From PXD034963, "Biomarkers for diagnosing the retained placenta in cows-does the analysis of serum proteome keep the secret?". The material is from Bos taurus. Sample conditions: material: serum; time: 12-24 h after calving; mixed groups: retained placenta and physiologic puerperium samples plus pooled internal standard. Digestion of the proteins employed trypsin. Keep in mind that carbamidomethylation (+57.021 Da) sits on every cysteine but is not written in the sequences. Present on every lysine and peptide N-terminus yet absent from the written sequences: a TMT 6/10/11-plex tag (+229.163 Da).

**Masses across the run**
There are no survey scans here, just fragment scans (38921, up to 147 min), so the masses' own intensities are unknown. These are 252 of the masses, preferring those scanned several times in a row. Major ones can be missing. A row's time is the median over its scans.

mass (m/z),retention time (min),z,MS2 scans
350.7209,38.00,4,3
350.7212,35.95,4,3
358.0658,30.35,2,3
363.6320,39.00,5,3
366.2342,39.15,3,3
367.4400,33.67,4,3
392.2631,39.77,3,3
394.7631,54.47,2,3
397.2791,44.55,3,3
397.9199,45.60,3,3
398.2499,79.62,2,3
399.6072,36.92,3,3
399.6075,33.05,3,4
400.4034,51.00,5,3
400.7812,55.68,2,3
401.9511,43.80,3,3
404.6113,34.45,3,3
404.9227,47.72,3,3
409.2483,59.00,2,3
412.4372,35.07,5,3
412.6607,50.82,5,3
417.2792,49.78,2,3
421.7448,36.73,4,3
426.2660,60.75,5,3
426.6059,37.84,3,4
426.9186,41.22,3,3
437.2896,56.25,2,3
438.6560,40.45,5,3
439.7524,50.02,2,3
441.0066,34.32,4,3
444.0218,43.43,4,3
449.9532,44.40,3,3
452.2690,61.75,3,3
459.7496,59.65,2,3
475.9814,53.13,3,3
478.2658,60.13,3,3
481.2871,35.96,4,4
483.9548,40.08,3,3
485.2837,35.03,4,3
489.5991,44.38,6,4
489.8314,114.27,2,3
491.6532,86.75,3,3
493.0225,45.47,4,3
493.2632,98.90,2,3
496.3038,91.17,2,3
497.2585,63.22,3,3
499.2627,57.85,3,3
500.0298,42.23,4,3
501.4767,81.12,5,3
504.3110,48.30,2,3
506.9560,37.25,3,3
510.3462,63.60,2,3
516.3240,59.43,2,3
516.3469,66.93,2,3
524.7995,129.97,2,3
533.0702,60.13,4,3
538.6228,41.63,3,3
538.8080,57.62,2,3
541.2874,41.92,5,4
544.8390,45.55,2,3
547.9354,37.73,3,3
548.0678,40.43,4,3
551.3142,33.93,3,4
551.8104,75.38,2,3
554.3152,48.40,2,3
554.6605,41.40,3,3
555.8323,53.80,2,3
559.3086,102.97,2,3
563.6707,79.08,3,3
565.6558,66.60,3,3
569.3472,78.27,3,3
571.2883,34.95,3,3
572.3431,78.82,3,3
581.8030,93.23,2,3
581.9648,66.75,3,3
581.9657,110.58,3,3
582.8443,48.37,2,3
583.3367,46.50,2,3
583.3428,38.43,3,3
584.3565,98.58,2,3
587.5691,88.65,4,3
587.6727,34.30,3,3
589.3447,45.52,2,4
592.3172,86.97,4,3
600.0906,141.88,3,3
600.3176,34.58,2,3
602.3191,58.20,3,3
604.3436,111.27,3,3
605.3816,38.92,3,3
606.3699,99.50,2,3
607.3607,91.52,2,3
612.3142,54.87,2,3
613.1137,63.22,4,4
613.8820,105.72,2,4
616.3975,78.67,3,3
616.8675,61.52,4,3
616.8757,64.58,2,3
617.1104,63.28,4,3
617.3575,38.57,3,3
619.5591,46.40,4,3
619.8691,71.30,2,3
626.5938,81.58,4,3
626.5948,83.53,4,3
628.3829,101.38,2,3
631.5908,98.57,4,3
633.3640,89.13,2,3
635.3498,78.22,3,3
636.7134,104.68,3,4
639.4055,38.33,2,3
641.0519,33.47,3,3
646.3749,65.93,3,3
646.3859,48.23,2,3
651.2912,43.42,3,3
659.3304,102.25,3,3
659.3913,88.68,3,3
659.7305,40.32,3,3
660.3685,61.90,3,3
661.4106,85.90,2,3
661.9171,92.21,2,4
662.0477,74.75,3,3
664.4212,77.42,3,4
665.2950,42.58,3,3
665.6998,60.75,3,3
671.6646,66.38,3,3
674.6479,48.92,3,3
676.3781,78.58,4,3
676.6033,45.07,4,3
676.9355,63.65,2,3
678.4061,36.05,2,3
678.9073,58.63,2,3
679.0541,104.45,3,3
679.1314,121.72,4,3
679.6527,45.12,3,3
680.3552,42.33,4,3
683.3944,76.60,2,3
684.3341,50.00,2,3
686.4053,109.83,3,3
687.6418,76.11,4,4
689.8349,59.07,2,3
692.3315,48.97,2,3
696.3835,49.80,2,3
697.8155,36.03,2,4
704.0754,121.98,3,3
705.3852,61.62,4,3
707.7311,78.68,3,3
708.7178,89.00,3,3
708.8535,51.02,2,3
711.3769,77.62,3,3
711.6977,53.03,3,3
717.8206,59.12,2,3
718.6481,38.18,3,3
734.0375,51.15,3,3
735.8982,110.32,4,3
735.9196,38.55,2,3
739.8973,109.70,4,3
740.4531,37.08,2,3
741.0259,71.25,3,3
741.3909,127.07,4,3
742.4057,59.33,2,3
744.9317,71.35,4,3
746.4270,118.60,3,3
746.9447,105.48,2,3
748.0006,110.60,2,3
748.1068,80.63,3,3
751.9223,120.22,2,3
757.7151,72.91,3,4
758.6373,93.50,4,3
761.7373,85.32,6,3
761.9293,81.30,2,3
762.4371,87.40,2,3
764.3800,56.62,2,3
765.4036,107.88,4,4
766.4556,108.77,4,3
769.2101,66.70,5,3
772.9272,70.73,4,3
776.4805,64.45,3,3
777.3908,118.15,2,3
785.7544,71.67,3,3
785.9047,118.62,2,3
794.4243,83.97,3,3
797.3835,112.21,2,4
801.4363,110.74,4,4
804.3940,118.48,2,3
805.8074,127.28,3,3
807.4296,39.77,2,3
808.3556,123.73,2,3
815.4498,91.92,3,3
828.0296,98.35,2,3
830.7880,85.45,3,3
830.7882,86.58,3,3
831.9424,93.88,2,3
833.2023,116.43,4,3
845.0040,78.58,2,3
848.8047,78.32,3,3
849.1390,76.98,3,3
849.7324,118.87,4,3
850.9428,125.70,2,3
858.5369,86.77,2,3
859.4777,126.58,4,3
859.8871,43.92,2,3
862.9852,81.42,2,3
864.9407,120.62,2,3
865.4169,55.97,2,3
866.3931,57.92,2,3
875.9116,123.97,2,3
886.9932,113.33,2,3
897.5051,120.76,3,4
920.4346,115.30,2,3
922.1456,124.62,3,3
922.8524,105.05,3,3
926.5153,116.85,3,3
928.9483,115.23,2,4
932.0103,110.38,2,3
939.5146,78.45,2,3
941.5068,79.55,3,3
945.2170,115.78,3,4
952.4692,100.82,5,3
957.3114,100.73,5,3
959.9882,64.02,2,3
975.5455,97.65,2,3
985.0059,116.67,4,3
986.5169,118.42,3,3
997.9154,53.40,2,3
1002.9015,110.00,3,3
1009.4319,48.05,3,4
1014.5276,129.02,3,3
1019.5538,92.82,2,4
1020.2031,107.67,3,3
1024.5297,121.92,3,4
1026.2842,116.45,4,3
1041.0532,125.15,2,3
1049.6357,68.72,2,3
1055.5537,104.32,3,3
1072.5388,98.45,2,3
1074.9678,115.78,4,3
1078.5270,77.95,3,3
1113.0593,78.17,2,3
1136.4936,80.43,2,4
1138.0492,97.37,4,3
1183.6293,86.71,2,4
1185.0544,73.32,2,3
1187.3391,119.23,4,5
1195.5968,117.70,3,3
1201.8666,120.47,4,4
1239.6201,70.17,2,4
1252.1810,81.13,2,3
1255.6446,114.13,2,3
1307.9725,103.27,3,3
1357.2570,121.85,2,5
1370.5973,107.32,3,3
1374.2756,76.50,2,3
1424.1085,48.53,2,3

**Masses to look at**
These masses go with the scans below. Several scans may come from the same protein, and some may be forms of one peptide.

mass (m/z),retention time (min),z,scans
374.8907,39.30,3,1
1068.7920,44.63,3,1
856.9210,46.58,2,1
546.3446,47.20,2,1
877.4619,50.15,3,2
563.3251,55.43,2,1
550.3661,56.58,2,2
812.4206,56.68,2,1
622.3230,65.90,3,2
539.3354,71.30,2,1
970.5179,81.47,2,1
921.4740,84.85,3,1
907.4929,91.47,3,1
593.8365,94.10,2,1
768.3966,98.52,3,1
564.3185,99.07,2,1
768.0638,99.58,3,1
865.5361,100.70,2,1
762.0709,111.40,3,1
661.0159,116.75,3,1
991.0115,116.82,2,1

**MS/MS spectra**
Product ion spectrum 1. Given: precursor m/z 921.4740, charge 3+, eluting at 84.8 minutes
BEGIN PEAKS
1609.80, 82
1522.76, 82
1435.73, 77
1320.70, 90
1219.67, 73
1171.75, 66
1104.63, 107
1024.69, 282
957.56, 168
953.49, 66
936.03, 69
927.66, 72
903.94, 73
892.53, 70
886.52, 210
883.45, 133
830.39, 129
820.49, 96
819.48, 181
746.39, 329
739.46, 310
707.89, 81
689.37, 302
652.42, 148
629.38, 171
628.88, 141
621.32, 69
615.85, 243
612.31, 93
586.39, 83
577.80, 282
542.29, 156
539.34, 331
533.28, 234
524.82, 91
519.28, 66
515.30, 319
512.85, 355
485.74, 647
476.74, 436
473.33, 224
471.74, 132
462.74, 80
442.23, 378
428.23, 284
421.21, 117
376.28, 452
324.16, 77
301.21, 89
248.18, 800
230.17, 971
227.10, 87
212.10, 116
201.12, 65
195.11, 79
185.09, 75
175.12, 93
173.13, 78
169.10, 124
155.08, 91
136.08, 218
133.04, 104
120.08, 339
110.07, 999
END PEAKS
Best hit: GTSVDGHSLASSNTDFAFSLYK
How sure: near certain
Could also be: none
Marked peaks:
imm(H)	110.07
imm(F)	120.08
imm(Y)	136.08
int. SL-CO	173.13
int. SL	201.12
whole tag	230.17
y1	376.28
b7^2+	442.23
b8-H2O^2+	476.74
b8^2+	485.74
b9-H2O^2+	533.28
y2	539.34
b9^2+	542.29
b10^2+	577.80
b11-H2O^2+	612.31
b11^2+	621.32
y3	652.42
b5	689.37
y4	739.46
b6	746.39
b7	883.45
y5	886.52
y6	957.56
y7	1104.63
y9	1320.70

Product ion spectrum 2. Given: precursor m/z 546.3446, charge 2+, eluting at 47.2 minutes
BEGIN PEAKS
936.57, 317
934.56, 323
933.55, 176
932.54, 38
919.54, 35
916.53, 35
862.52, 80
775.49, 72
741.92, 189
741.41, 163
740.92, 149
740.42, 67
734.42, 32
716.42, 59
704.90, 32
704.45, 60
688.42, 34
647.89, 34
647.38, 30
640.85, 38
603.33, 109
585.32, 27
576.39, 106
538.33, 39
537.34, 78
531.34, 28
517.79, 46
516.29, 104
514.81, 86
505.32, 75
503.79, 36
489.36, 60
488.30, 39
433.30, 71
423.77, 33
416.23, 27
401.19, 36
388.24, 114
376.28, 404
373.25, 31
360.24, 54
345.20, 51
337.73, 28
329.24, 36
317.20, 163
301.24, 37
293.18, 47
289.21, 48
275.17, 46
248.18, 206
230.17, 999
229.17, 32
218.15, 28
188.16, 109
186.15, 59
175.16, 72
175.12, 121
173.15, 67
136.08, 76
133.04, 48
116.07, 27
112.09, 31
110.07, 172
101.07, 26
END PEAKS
Best hit: SAAGSLK
How sure: very likely
Could also be: none
Marked peaks:
whole tag	230.17
a1	289.21
b1	317.20
a2	360.24
y1	376.28
b2	388.24
a4	488.30
y2	489.36
b4	516.29
precursor-H2O^2+	537.34
y3	576.39
b5-H2O	585.32
b5	603.33
a6	688.42
y5	704.45
b6	716.42
y6	775.49

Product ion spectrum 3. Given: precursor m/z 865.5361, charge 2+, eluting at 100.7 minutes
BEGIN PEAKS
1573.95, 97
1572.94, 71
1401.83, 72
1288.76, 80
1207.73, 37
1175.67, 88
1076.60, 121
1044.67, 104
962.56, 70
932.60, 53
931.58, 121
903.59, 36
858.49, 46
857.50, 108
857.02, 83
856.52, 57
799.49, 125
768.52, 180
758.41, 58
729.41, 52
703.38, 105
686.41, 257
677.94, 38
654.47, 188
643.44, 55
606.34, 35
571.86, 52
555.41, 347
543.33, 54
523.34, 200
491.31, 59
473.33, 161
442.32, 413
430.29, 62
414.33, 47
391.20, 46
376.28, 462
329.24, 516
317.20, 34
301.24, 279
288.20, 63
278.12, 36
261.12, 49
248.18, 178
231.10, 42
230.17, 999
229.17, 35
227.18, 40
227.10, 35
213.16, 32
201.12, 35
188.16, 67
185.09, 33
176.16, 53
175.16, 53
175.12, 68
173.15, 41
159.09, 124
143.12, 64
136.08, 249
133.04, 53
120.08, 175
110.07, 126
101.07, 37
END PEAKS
Best hit: VILVNYIYFK
How sure: near certain
Could also be: none
Marked peaks:
imm(F)	120.08
imm(Y)	136.08
int. LV	213.16
int. IL	227.18
whole tag	230.17
int. NY	278.12
a1	301.24
b1	329.24
y1	376.28
int. NYI	391.20
a2	414.33
b2	442.32
y2	523.34
b3	555.41
b4	654.47
y3	686.41
b5	768.52
y4	799.49
precursor-NH3^2+	857.02
b6	931.58
y5	962.56
b7	1044.67
y6	1076.60
y7	1175.67
b8	1207.73
y8	1288.76
y9	1401.83

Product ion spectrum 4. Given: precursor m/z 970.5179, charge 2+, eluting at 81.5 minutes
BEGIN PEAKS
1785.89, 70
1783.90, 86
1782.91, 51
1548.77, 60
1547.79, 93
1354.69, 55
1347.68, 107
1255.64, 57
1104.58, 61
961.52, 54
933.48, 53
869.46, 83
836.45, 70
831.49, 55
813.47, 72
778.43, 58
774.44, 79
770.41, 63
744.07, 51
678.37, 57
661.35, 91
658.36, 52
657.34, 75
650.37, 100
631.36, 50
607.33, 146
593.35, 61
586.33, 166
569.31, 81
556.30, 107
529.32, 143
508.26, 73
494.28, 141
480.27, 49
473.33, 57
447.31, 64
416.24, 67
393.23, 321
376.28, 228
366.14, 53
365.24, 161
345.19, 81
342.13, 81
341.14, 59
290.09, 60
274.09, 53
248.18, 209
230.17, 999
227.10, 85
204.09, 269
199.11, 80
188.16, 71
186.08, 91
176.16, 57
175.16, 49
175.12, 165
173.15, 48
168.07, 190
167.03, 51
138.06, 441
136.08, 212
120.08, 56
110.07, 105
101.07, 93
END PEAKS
Best hit: YTVGWYQQVPGSGLR
How sure: near certain
Could also be: none
Marked peaks:
imm(Q)	101.07
imm(Y)	136.08
y1	175.12
whole tag	230.17
a1	365.24
b1	393.23
b2	494.28
y6-NH3	569.31
y6	586.33
b3	593.35
b4	650.37
y8	813.47
b5	836.45
precursor-H2O^2+	961.52
y10	1104.58
b8	1255.64
y12	1347.68
b9	1354.69
y14	1547.79

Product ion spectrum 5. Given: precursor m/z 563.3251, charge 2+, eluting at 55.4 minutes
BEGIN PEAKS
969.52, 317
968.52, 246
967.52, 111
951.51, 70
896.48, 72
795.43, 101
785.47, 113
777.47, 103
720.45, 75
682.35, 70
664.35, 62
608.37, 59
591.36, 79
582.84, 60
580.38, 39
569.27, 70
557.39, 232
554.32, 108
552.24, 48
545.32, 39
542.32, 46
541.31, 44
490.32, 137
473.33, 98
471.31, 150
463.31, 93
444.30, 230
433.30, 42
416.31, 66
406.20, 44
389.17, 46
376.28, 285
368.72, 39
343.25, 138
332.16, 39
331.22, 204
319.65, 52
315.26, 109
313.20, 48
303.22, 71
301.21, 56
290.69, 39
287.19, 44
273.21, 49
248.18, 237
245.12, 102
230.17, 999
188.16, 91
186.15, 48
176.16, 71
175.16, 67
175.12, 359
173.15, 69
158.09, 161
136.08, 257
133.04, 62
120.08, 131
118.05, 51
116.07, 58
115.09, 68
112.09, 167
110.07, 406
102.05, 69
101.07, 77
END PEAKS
Best hit: TIIYGSSR
How sure: near certain
Could also be: none
Marked peaks:
imm(R-NH3)	112.09
imm(Y)	136.08
y1-NH3	158.09
y1	175.12
whole tag	230.17
y2-NH3	245.12
a1	303.22
b1	331.22
y3-NH3	332.16
y4-NH3	389.17
y4	406.20
a2	416.31
b2	444.30
y5-NH3	552.24
precursor-H2O^2+	554.32
b3	557.39
y5	569.27
y6	682.35
b4	720.45
b5	777.47
y7	795.43

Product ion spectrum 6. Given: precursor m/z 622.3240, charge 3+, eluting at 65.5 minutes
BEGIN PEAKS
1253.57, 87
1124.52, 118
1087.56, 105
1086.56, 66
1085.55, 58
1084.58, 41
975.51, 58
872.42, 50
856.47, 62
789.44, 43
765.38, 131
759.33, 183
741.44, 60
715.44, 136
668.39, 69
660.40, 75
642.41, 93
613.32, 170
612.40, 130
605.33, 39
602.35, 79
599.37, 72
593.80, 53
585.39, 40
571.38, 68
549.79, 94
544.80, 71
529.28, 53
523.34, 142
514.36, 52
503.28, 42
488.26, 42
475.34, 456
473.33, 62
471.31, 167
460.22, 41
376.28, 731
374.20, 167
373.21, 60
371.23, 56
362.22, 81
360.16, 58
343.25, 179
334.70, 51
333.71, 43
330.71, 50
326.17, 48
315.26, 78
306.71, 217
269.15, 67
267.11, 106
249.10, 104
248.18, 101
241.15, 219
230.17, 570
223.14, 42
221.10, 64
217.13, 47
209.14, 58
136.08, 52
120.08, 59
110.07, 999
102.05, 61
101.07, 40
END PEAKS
Best hit: unassigned

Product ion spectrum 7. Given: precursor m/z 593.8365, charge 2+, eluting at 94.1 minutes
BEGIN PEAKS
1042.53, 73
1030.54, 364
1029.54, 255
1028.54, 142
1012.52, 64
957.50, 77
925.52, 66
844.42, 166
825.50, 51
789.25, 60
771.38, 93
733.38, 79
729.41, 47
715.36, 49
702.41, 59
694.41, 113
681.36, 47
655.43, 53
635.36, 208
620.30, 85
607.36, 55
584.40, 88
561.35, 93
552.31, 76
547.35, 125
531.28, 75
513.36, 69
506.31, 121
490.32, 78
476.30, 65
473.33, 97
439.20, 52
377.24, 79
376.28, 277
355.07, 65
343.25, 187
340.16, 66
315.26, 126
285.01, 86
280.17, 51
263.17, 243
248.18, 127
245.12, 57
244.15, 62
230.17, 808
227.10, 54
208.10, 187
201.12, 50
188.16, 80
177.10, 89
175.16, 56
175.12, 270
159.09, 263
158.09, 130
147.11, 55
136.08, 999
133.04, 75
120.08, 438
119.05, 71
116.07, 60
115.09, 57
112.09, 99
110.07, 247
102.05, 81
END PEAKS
Best hit: no reliable match

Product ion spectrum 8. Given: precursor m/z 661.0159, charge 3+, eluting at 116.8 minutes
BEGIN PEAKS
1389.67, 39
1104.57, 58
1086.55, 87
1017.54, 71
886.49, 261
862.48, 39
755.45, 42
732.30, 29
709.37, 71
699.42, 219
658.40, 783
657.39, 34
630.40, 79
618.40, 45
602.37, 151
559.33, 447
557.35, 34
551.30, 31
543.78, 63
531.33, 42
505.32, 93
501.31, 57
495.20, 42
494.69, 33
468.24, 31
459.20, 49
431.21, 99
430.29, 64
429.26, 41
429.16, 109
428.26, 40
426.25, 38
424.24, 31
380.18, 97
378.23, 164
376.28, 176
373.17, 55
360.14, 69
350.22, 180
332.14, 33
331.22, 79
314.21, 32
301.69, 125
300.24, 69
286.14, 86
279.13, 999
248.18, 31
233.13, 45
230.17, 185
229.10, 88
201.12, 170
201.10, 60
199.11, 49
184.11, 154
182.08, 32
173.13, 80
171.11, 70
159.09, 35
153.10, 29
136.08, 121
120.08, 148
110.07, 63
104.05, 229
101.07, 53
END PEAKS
Best hit: TVEVPMMSIGDLVTPY
How sure: near certain
Could also be: none
Marked peaks:
imm(M)	104.05
imm(Y)	136.08
int. IG	171.11
int. SI-CO	173.13
y1	182.08
int. TP	199.11
int. PM-CO	201.10
int. SI	201.12
int. PM	229.10
whole tag	230.17
y2	279.13
int. IGD	286.14
int. LVT	314.21
b1	331.22
int. SIGD	373.17
y3	380.18
b2	430.29
a3	531.33
b3	559.33
a4	630.40
b4	658.40
b5	755.45
b6	886.49
b7	1017.54
b8-H2O	1086.55
b8	1104.57

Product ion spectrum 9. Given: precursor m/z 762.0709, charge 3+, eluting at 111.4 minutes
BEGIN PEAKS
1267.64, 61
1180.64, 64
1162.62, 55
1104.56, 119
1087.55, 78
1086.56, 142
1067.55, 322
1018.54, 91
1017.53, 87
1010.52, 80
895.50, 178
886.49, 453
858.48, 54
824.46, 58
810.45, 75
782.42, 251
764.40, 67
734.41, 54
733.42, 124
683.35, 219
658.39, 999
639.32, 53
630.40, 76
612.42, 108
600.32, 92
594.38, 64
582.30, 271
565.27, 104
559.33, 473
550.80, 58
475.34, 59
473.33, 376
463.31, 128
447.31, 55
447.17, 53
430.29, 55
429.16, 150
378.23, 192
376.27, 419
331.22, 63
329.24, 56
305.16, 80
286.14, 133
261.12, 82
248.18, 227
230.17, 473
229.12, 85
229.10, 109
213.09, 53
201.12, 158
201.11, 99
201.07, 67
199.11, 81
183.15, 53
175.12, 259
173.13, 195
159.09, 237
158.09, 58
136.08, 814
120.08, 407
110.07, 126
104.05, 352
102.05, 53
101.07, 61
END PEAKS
Relative to scan 8, the neutral mass is about 303.16 Da heavier. The peaks in common include scan 8's b1, b2, b3, b4, b6, b7 and b8. Shifted by that mass: scan 8's y2 to 582.30 (y4 here), y3 to 683.35 (y5 here).
Best hit: TVEVPMMSIGDLVTPYFR
How sure: near certain
Could also be: none
Marked peaks:
imm(E)	102.05
imm(M)	104.05
imm(F)	120.08
imm(Y)	136.08
y1-NH3	158.09
int. SI-CO	173.13
y1	175.12
int. TP	199.11
int. PM-CO	201.11
int. SI	201.12
int. PM	229.10
int. VE	229.12
whole tag	230.17
int. PY	261.12
int. IGD	286.14
y2-NH3	305.16
b1	331.22
b2	430.29
b3	559.33
y4-NH3	565.27
y4	582.30
b4	658.39
y5	683.35
y6-H2O	764.40
y6	782.42
b6	886.49
y7	895.50
y8	1010.52
b7	1017.53
b7 13C	1018.54
y9	1067.55
b8-H2O	1086.56
b8	1104.56
y10-H2O	1162.62
y10	1180.64

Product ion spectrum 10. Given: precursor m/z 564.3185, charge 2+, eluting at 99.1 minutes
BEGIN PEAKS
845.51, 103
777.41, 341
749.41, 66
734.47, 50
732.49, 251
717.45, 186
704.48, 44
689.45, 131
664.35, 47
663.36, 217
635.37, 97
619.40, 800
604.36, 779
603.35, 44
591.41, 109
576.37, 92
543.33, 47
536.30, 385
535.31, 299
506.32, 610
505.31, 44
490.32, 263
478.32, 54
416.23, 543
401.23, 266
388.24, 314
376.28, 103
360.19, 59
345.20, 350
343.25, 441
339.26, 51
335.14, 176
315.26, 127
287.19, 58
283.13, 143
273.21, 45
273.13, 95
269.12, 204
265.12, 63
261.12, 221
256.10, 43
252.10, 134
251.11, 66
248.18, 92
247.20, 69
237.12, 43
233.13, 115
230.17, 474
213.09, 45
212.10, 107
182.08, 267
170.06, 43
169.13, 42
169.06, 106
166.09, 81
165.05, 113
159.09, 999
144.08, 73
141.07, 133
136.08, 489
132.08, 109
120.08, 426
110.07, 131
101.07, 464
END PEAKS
Best hit: LFNIQTY
How sure: near certain
Could also be: none
Marked peaks:
imm(Q)	101.07
imm(F)	120.08
imm(Y)	136.08
y1	182.08
whole tag	230.17
y2-H2O	265.12
y2	283.13
a1	315.26
b1	343.25
b2	490.32
a3	576.37
b3	604.36
a4	689.45
b4	717.45
b5	845.51

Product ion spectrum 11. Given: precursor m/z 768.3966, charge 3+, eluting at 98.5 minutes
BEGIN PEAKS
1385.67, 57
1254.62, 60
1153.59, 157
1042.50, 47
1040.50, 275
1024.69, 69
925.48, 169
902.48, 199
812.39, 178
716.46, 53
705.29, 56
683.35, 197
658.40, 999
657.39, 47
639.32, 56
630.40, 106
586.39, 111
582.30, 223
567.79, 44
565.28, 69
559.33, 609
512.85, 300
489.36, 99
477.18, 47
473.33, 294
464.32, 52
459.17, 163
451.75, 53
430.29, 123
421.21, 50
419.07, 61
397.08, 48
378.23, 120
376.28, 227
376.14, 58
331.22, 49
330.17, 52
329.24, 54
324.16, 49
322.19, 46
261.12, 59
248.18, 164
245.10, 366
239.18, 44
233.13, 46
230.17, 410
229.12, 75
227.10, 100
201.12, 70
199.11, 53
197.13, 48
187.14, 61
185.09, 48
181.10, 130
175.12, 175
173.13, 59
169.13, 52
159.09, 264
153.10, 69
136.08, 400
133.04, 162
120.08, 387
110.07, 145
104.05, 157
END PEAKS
Best hit: TVEVPM[Oxidation]MSIGDLVTPYFR isolated at M+3
How sure: very likely
Could also be: none
Marked peaks:
imm(M)	104.05
imm(F)	120.08
imm(Y)	136.08
y1	175.12
whole tag	230.17
y2	322.19
b1	331.22
int. PM[Oxidation]M	376.14
b2	430.29
b3	559.33
y4-NH3	565.28
y4	582.30
a4	630.40
b4	658.40
y5	683.35
b6	902.48

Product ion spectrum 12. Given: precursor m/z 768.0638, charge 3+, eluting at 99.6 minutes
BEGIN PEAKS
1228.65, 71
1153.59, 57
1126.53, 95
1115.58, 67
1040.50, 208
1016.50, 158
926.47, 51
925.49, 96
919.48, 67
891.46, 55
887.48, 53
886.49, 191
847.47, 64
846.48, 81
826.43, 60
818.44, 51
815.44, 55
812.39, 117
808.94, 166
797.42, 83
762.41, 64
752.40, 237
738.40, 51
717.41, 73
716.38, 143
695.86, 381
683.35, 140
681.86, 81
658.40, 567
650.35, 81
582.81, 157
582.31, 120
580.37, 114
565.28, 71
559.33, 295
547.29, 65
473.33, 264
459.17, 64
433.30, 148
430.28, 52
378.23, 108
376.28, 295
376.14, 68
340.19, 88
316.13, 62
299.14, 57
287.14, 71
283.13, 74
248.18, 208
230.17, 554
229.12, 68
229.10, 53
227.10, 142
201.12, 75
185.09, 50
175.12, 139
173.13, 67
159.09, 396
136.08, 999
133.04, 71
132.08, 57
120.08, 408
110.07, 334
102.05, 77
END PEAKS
Best hit: TVEVPMM[Oxidation]SIGDLVTPYFR isolated at M+2
How sure: likely
Could also be: none
Marked peaks:
imm(E)	102.05
imm(F)	120.08
imm(Y)	136.08
y1	175.12
whole tag	230.17
int. PMM[Oxidation]	376.14
b2	430.28
b3	559.33
y4-NH3	565.28
y4	582.31
b4	658.40
y5	683.35
b6	886.49

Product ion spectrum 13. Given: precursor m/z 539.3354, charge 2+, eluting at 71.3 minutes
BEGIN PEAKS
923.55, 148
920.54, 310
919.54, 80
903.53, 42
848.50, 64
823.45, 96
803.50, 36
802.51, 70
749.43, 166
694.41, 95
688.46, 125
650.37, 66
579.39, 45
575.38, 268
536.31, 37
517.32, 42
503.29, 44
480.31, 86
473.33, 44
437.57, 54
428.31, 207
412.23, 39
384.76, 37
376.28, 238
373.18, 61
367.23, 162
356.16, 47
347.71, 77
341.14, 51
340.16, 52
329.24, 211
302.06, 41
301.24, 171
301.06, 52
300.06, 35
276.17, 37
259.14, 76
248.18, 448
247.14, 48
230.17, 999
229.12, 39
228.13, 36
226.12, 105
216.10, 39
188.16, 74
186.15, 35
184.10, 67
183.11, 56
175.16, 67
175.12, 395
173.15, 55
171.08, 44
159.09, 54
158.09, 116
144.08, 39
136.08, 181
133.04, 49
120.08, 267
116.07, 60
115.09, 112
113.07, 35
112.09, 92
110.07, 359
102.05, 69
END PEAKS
Best hit: VVFLNTR
How sure: near certain
Could also be: none
Marked peaks:
imm(R-NH3)	112.09
imm(F)	120.08
y1-NH3	158.09
y1	175.12
whole tag	230.17
y2-NH3	259.14
y2	276.17
a1	301.24
b1	329.24
y3-NH3	373.18
b2	428.31
y4	503.29
b3	575.38
y5	650.37
b4	688.46
y6	749.43
b5	802.51

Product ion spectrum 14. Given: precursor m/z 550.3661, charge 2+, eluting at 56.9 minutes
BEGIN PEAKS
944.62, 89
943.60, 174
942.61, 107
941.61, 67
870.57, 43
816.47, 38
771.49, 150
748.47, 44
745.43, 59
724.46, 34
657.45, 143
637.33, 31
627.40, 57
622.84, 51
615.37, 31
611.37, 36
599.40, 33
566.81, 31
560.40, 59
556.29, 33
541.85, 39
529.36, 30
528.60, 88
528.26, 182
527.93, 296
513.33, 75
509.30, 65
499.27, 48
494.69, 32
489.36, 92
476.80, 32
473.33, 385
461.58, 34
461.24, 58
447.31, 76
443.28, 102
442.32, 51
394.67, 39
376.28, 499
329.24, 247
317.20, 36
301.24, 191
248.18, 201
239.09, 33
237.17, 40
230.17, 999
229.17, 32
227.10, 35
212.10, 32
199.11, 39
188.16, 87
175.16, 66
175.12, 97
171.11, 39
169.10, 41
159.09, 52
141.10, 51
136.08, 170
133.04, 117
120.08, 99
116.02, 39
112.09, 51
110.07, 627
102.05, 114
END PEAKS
Best hit: AAAPALK
How sure: very likely
Could also be: none
Marked peaks:
whole tag	230.17
y1	376.28
b3	443.28
y2	489.36
precursor-NH3^2+	541.85
y3	560.40
b5	611.37
y4	657.45
b6	724.46

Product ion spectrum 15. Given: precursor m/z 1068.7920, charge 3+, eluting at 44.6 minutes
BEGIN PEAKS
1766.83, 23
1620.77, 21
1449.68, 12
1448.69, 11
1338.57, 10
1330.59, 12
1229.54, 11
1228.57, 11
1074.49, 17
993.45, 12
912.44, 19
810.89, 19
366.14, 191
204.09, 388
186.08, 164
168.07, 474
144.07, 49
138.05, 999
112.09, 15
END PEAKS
Best hit: unknown

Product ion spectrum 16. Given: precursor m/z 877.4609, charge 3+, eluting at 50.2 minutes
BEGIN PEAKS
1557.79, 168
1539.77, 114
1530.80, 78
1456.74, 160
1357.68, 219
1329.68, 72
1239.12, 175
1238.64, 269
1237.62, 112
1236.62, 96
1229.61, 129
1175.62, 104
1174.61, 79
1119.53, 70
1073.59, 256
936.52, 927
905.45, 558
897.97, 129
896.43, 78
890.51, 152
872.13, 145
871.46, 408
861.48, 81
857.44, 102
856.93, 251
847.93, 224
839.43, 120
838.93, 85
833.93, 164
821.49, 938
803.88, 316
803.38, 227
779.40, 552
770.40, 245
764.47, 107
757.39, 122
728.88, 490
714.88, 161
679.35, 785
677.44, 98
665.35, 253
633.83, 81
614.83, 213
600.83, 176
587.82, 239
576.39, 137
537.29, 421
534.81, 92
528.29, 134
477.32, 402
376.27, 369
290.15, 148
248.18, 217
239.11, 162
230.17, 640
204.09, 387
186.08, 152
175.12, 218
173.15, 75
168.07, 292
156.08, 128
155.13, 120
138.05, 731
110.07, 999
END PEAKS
Best hit: SKGSYSCEVTHDGSTVTK
How sure: likely
Could also be: none
Marked peaks:
imm(H)	110.07
whole tag	230.17
int. TH	239.11
y1	376.27
y2	477.32
y8-H2O^2+	528.29
b6^2+	534.81
y8^2+	537.29
y3	576.39
y9^2+	587.82
b7^2+	614.83
y4	677.44
b8^2+	679.35
b9^2+	728.88
y5	764.47
b10-H2O^2+	770.40
b10^2+	779.40
y6	821.49
b11-H2O^2+	838.93
b11-NH3^2+	839.43
b11^2+	847.93
precursor-H2O^3+	871.46
b12-H2O^2+	896.43
b12^2+	905.45
y7	936.52
y8	1073.59
b17-NH3^2+	1119.53
y9	1174.61
y9 13C	1175.62
a8	1329.68
b8	1357.68
b9	1456.74
b10-H2O	1539.77
b10	1557.79

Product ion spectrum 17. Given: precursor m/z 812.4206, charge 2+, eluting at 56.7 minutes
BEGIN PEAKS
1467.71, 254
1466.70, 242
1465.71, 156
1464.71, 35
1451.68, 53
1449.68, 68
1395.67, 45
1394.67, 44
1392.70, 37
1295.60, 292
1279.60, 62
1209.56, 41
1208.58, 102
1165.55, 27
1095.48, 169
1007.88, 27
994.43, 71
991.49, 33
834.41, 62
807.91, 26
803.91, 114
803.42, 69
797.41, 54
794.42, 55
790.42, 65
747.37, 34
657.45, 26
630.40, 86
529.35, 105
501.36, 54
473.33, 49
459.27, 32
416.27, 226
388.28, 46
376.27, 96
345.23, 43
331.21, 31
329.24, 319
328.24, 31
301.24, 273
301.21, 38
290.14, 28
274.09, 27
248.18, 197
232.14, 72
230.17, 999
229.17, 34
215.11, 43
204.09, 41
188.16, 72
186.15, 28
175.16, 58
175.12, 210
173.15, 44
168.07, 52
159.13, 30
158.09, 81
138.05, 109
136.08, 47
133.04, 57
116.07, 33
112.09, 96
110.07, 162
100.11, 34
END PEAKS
Best hit: VSITCSGSSGNIGR
How sure: near certain
Could also be: none
Marked peaks:
imm(R-NH3)	112.09
imm(C(cam))	133.04
y1-NH3	158.09
y1	175.12
y2-NH3	215.11
whole tag	230.17
y2	232.14
a1	301.24
b1	329.24
y3	345.23
a2	388.28
b2	416.27
y4	459.27
a3	501.36
b3	529.35
b4	630.40
y8	747.37
precursor-H2O^2+	803.42
precursor-NH3^2+	803.91
y9	834.41
y10	994.43
y11	1095.48
b10	1165.55
y12	1208.58
b11	1279.60
y13	1295.60
b12	1392.70

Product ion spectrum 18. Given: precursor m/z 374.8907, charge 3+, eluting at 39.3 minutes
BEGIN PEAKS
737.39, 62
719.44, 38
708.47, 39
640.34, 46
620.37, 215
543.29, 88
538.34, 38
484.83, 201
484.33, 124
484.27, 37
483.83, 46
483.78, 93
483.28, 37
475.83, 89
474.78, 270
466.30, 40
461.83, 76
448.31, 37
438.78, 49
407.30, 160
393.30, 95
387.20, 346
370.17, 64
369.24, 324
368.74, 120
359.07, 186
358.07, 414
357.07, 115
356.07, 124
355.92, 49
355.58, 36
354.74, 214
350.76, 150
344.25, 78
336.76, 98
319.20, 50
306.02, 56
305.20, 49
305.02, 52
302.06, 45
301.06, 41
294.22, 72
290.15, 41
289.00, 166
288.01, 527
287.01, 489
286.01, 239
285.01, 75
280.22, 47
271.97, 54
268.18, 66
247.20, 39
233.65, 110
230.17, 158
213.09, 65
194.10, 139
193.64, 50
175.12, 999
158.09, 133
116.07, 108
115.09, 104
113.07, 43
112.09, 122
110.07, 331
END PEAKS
Best hit: RPPGVPDR
How sure: near certain
Could also be: none
Marked peaks:
imm(R-NH3)	112.09
y1-NH3	158.09
y1	175.12
b1^2+	193.64
y3^2+	194.10
whole tag	230.17
b2-NH3^2+	233.65
y2	290.15
b4^2+	319.20
b5^2+	368.74
y3-NH3	370.17
y3	387.20
b2-NH3	466.30
b7^2+	474.78
y5	543.29
b4-NH3	620.37
y6	640.34
b5-NH3	719.44
y7	737.39

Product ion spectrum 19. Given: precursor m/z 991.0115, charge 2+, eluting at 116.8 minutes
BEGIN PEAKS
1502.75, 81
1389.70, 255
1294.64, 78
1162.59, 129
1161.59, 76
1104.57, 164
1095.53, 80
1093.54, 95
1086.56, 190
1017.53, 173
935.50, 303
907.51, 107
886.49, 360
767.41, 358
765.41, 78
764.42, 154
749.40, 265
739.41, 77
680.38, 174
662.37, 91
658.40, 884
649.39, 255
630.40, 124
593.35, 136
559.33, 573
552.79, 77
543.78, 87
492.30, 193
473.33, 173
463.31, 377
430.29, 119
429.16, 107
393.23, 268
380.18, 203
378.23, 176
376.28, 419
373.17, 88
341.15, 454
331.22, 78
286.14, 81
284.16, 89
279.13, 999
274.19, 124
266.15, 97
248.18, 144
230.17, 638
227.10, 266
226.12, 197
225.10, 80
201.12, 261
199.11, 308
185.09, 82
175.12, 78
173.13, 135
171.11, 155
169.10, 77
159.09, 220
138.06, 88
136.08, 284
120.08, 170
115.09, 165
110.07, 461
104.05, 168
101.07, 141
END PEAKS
Same neutral mass as scan 8, in a different charge state and at about the same time. The peaks in common include scan 8's b2, b3, b4, b6, b7, b8, y2 and y3.
Best hit: TVEVPMMSIGDLVTPY
How sure: near certain
Could also be: none
Marked peaks:
imm(M)	104.05
imm(Y)	136.08
whole tag	230.17
y2	279.13
int. IGD	286.14
b1	331.22
int. SIGD	373.17
y3	380.18
b2	430.29
b3	559.33
a4	630.40
b4	658.40
b6	886.49
b7	1017.53
b8-H2O	1086.56
b8	1104.57
b11	1389.70

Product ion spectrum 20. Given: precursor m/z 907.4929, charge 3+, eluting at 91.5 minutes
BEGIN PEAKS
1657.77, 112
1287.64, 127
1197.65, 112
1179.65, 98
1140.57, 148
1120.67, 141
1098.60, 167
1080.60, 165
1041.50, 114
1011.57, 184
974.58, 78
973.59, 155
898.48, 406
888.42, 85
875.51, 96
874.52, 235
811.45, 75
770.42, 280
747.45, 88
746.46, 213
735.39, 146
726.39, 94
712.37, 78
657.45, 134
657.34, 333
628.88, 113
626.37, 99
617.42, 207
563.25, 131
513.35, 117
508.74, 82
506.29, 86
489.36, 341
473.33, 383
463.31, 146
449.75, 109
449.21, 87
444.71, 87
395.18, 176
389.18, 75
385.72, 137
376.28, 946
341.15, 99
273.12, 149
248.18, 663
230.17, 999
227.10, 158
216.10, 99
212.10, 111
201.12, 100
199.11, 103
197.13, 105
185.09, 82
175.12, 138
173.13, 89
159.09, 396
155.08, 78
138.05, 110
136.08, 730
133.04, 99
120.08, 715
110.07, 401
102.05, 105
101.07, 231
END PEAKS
Best hit: PSNELQLSVGNTMFVQEQLK
How sure: near certain
Could also be: none
Marked peaks:
imm(Q)	101.07
imm(E)	102.05
imm(F)	120.08
whole tag	230.17
int. GNT	273.12
y1	376.28
y2	489.36
y3	617.42
b4	657.34
y4	746.46
b5	770.42
y5	874.52
b6	898.48
y6	973.59
b7	1011.57
b8-H2O	1080.60
b8	1098.60
y7	1120.67
b9-H2O	1179.65

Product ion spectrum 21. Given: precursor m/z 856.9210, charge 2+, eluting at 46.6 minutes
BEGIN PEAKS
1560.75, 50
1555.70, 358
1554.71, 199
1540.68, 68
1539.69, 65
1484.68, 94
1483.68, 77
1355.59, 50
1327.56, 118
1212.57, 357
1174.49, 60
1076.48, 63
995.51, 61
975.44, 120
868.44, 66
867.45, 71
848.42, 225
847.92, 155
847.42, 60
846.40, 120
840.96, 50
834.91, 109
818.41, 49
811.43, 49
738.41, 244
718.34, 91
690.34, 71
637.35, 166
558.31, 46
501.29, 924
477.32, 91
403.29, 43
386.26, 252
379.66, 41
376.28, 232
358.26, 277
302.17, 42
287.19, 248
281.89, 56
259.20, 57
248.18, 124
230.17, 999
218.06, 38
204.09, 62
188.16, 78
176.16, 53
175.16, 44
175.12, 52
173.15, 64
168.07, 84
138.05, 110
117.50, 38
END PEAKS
Best hit: GVDGCQETCTK
How sure: near certain
Could also be: none
Marked peaks:
int. GC	218.06
whole tag	230.17
a1	259.20
b1	287.19
a2	358.26
y1	376.28
b2	386.26
y2	477.32
b3	501.29
b4	558.31
y3	637.35
b5	718.34
y4	738.41
b6	846.40
precursor-H2O^2+	847.92
precursor-NH3^2+	848.42
y5	867.45
b7	975.44
y6	995.51
b8	1076.48
y8	1212.57

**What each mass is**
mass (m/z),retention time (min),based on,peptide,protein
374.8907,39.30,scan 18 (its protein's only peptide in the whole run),RPPGVPDR,Ig-like domain-containing protein (A0A3Q1MBT3) (rests on one peptide)
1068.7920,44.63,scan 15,not assigned,-
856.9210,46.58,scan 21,GVDGCQETCTK,KLKB1
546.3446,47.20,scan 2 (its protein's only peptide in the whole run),SAAGSLK,NIBAN1 (rests on one peptide)
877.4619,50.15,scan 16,SKGSYSCEVTHDGSTVTK (uncertain),-
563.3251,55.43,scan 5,TIIYGSSR,a variant or close relative of IGL@
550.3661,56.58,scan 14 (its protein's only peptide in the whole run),AAAPALK,MAN2C1 (rests on one peptide)
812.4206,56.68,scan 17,VSITCSGSSGNIGR,a variant or close relative of IGL@
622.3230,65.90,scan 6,not assigned,-
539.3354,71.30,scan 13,VVFLNTR,CPN2
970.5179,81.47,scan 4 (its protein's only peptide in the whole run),YTVGWYQQVPGSGLR,Ig lamda chain variable region (A0A6B9SCG2) (rests on one peptide)
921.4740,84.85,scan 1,GTSVDGHSLASSNTDFAFSLYK,SERPINA3-8
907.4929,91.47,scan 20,PSNELQLSVGNTMFVQEQLK,SERPINA3-8
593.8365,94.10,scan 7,not assigned,-
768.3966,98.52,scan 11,TVEVPM[Oxidation]MSIGDLVTPYFR isolated at M+3,SERPINA3-8
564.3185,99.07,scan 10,LFNIQTY,CPN2
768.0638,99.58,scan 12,TVEVPMM[Oxidation]SIGDLVTPYFR isolated at M+2 (uncertain),"SERPINA3-8, if the peptide is right"
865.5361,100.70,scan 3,VILVNYIYFK,SERPINA3-8
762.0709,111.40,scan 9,TVEVPMMSIGDLVTPYFR,SERPINA3-8
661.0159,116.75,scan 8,TVEVPMMSIGDLVTPY,SERPINA3-8
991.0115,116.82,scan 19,TVEVPMMSIGDLVTPY,SERPINA3-8

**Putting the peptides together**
- Scans 1, 3, 8, 9, 11, 19 and 20: 5 peptides of Serpin A3-8 (SERPINA3-8, A6QPQ2). These scans cover residues 38-59, 126-145, 202-211 and 235-252 of its 418 residues. Scan 12 may belong here too.
- Scans 5 and 17: 2 peptides of Immunoglobulin light chain, lambda gene cluster (IGL@, Q1RMN8) or of its close relatives.
- Scans 10 and 13: 2 peptides of Carboxypeptidase N subunit 2 (CPN2, A6QP30). These scans cover residues 78-84 and 417-423 of its 548 residues.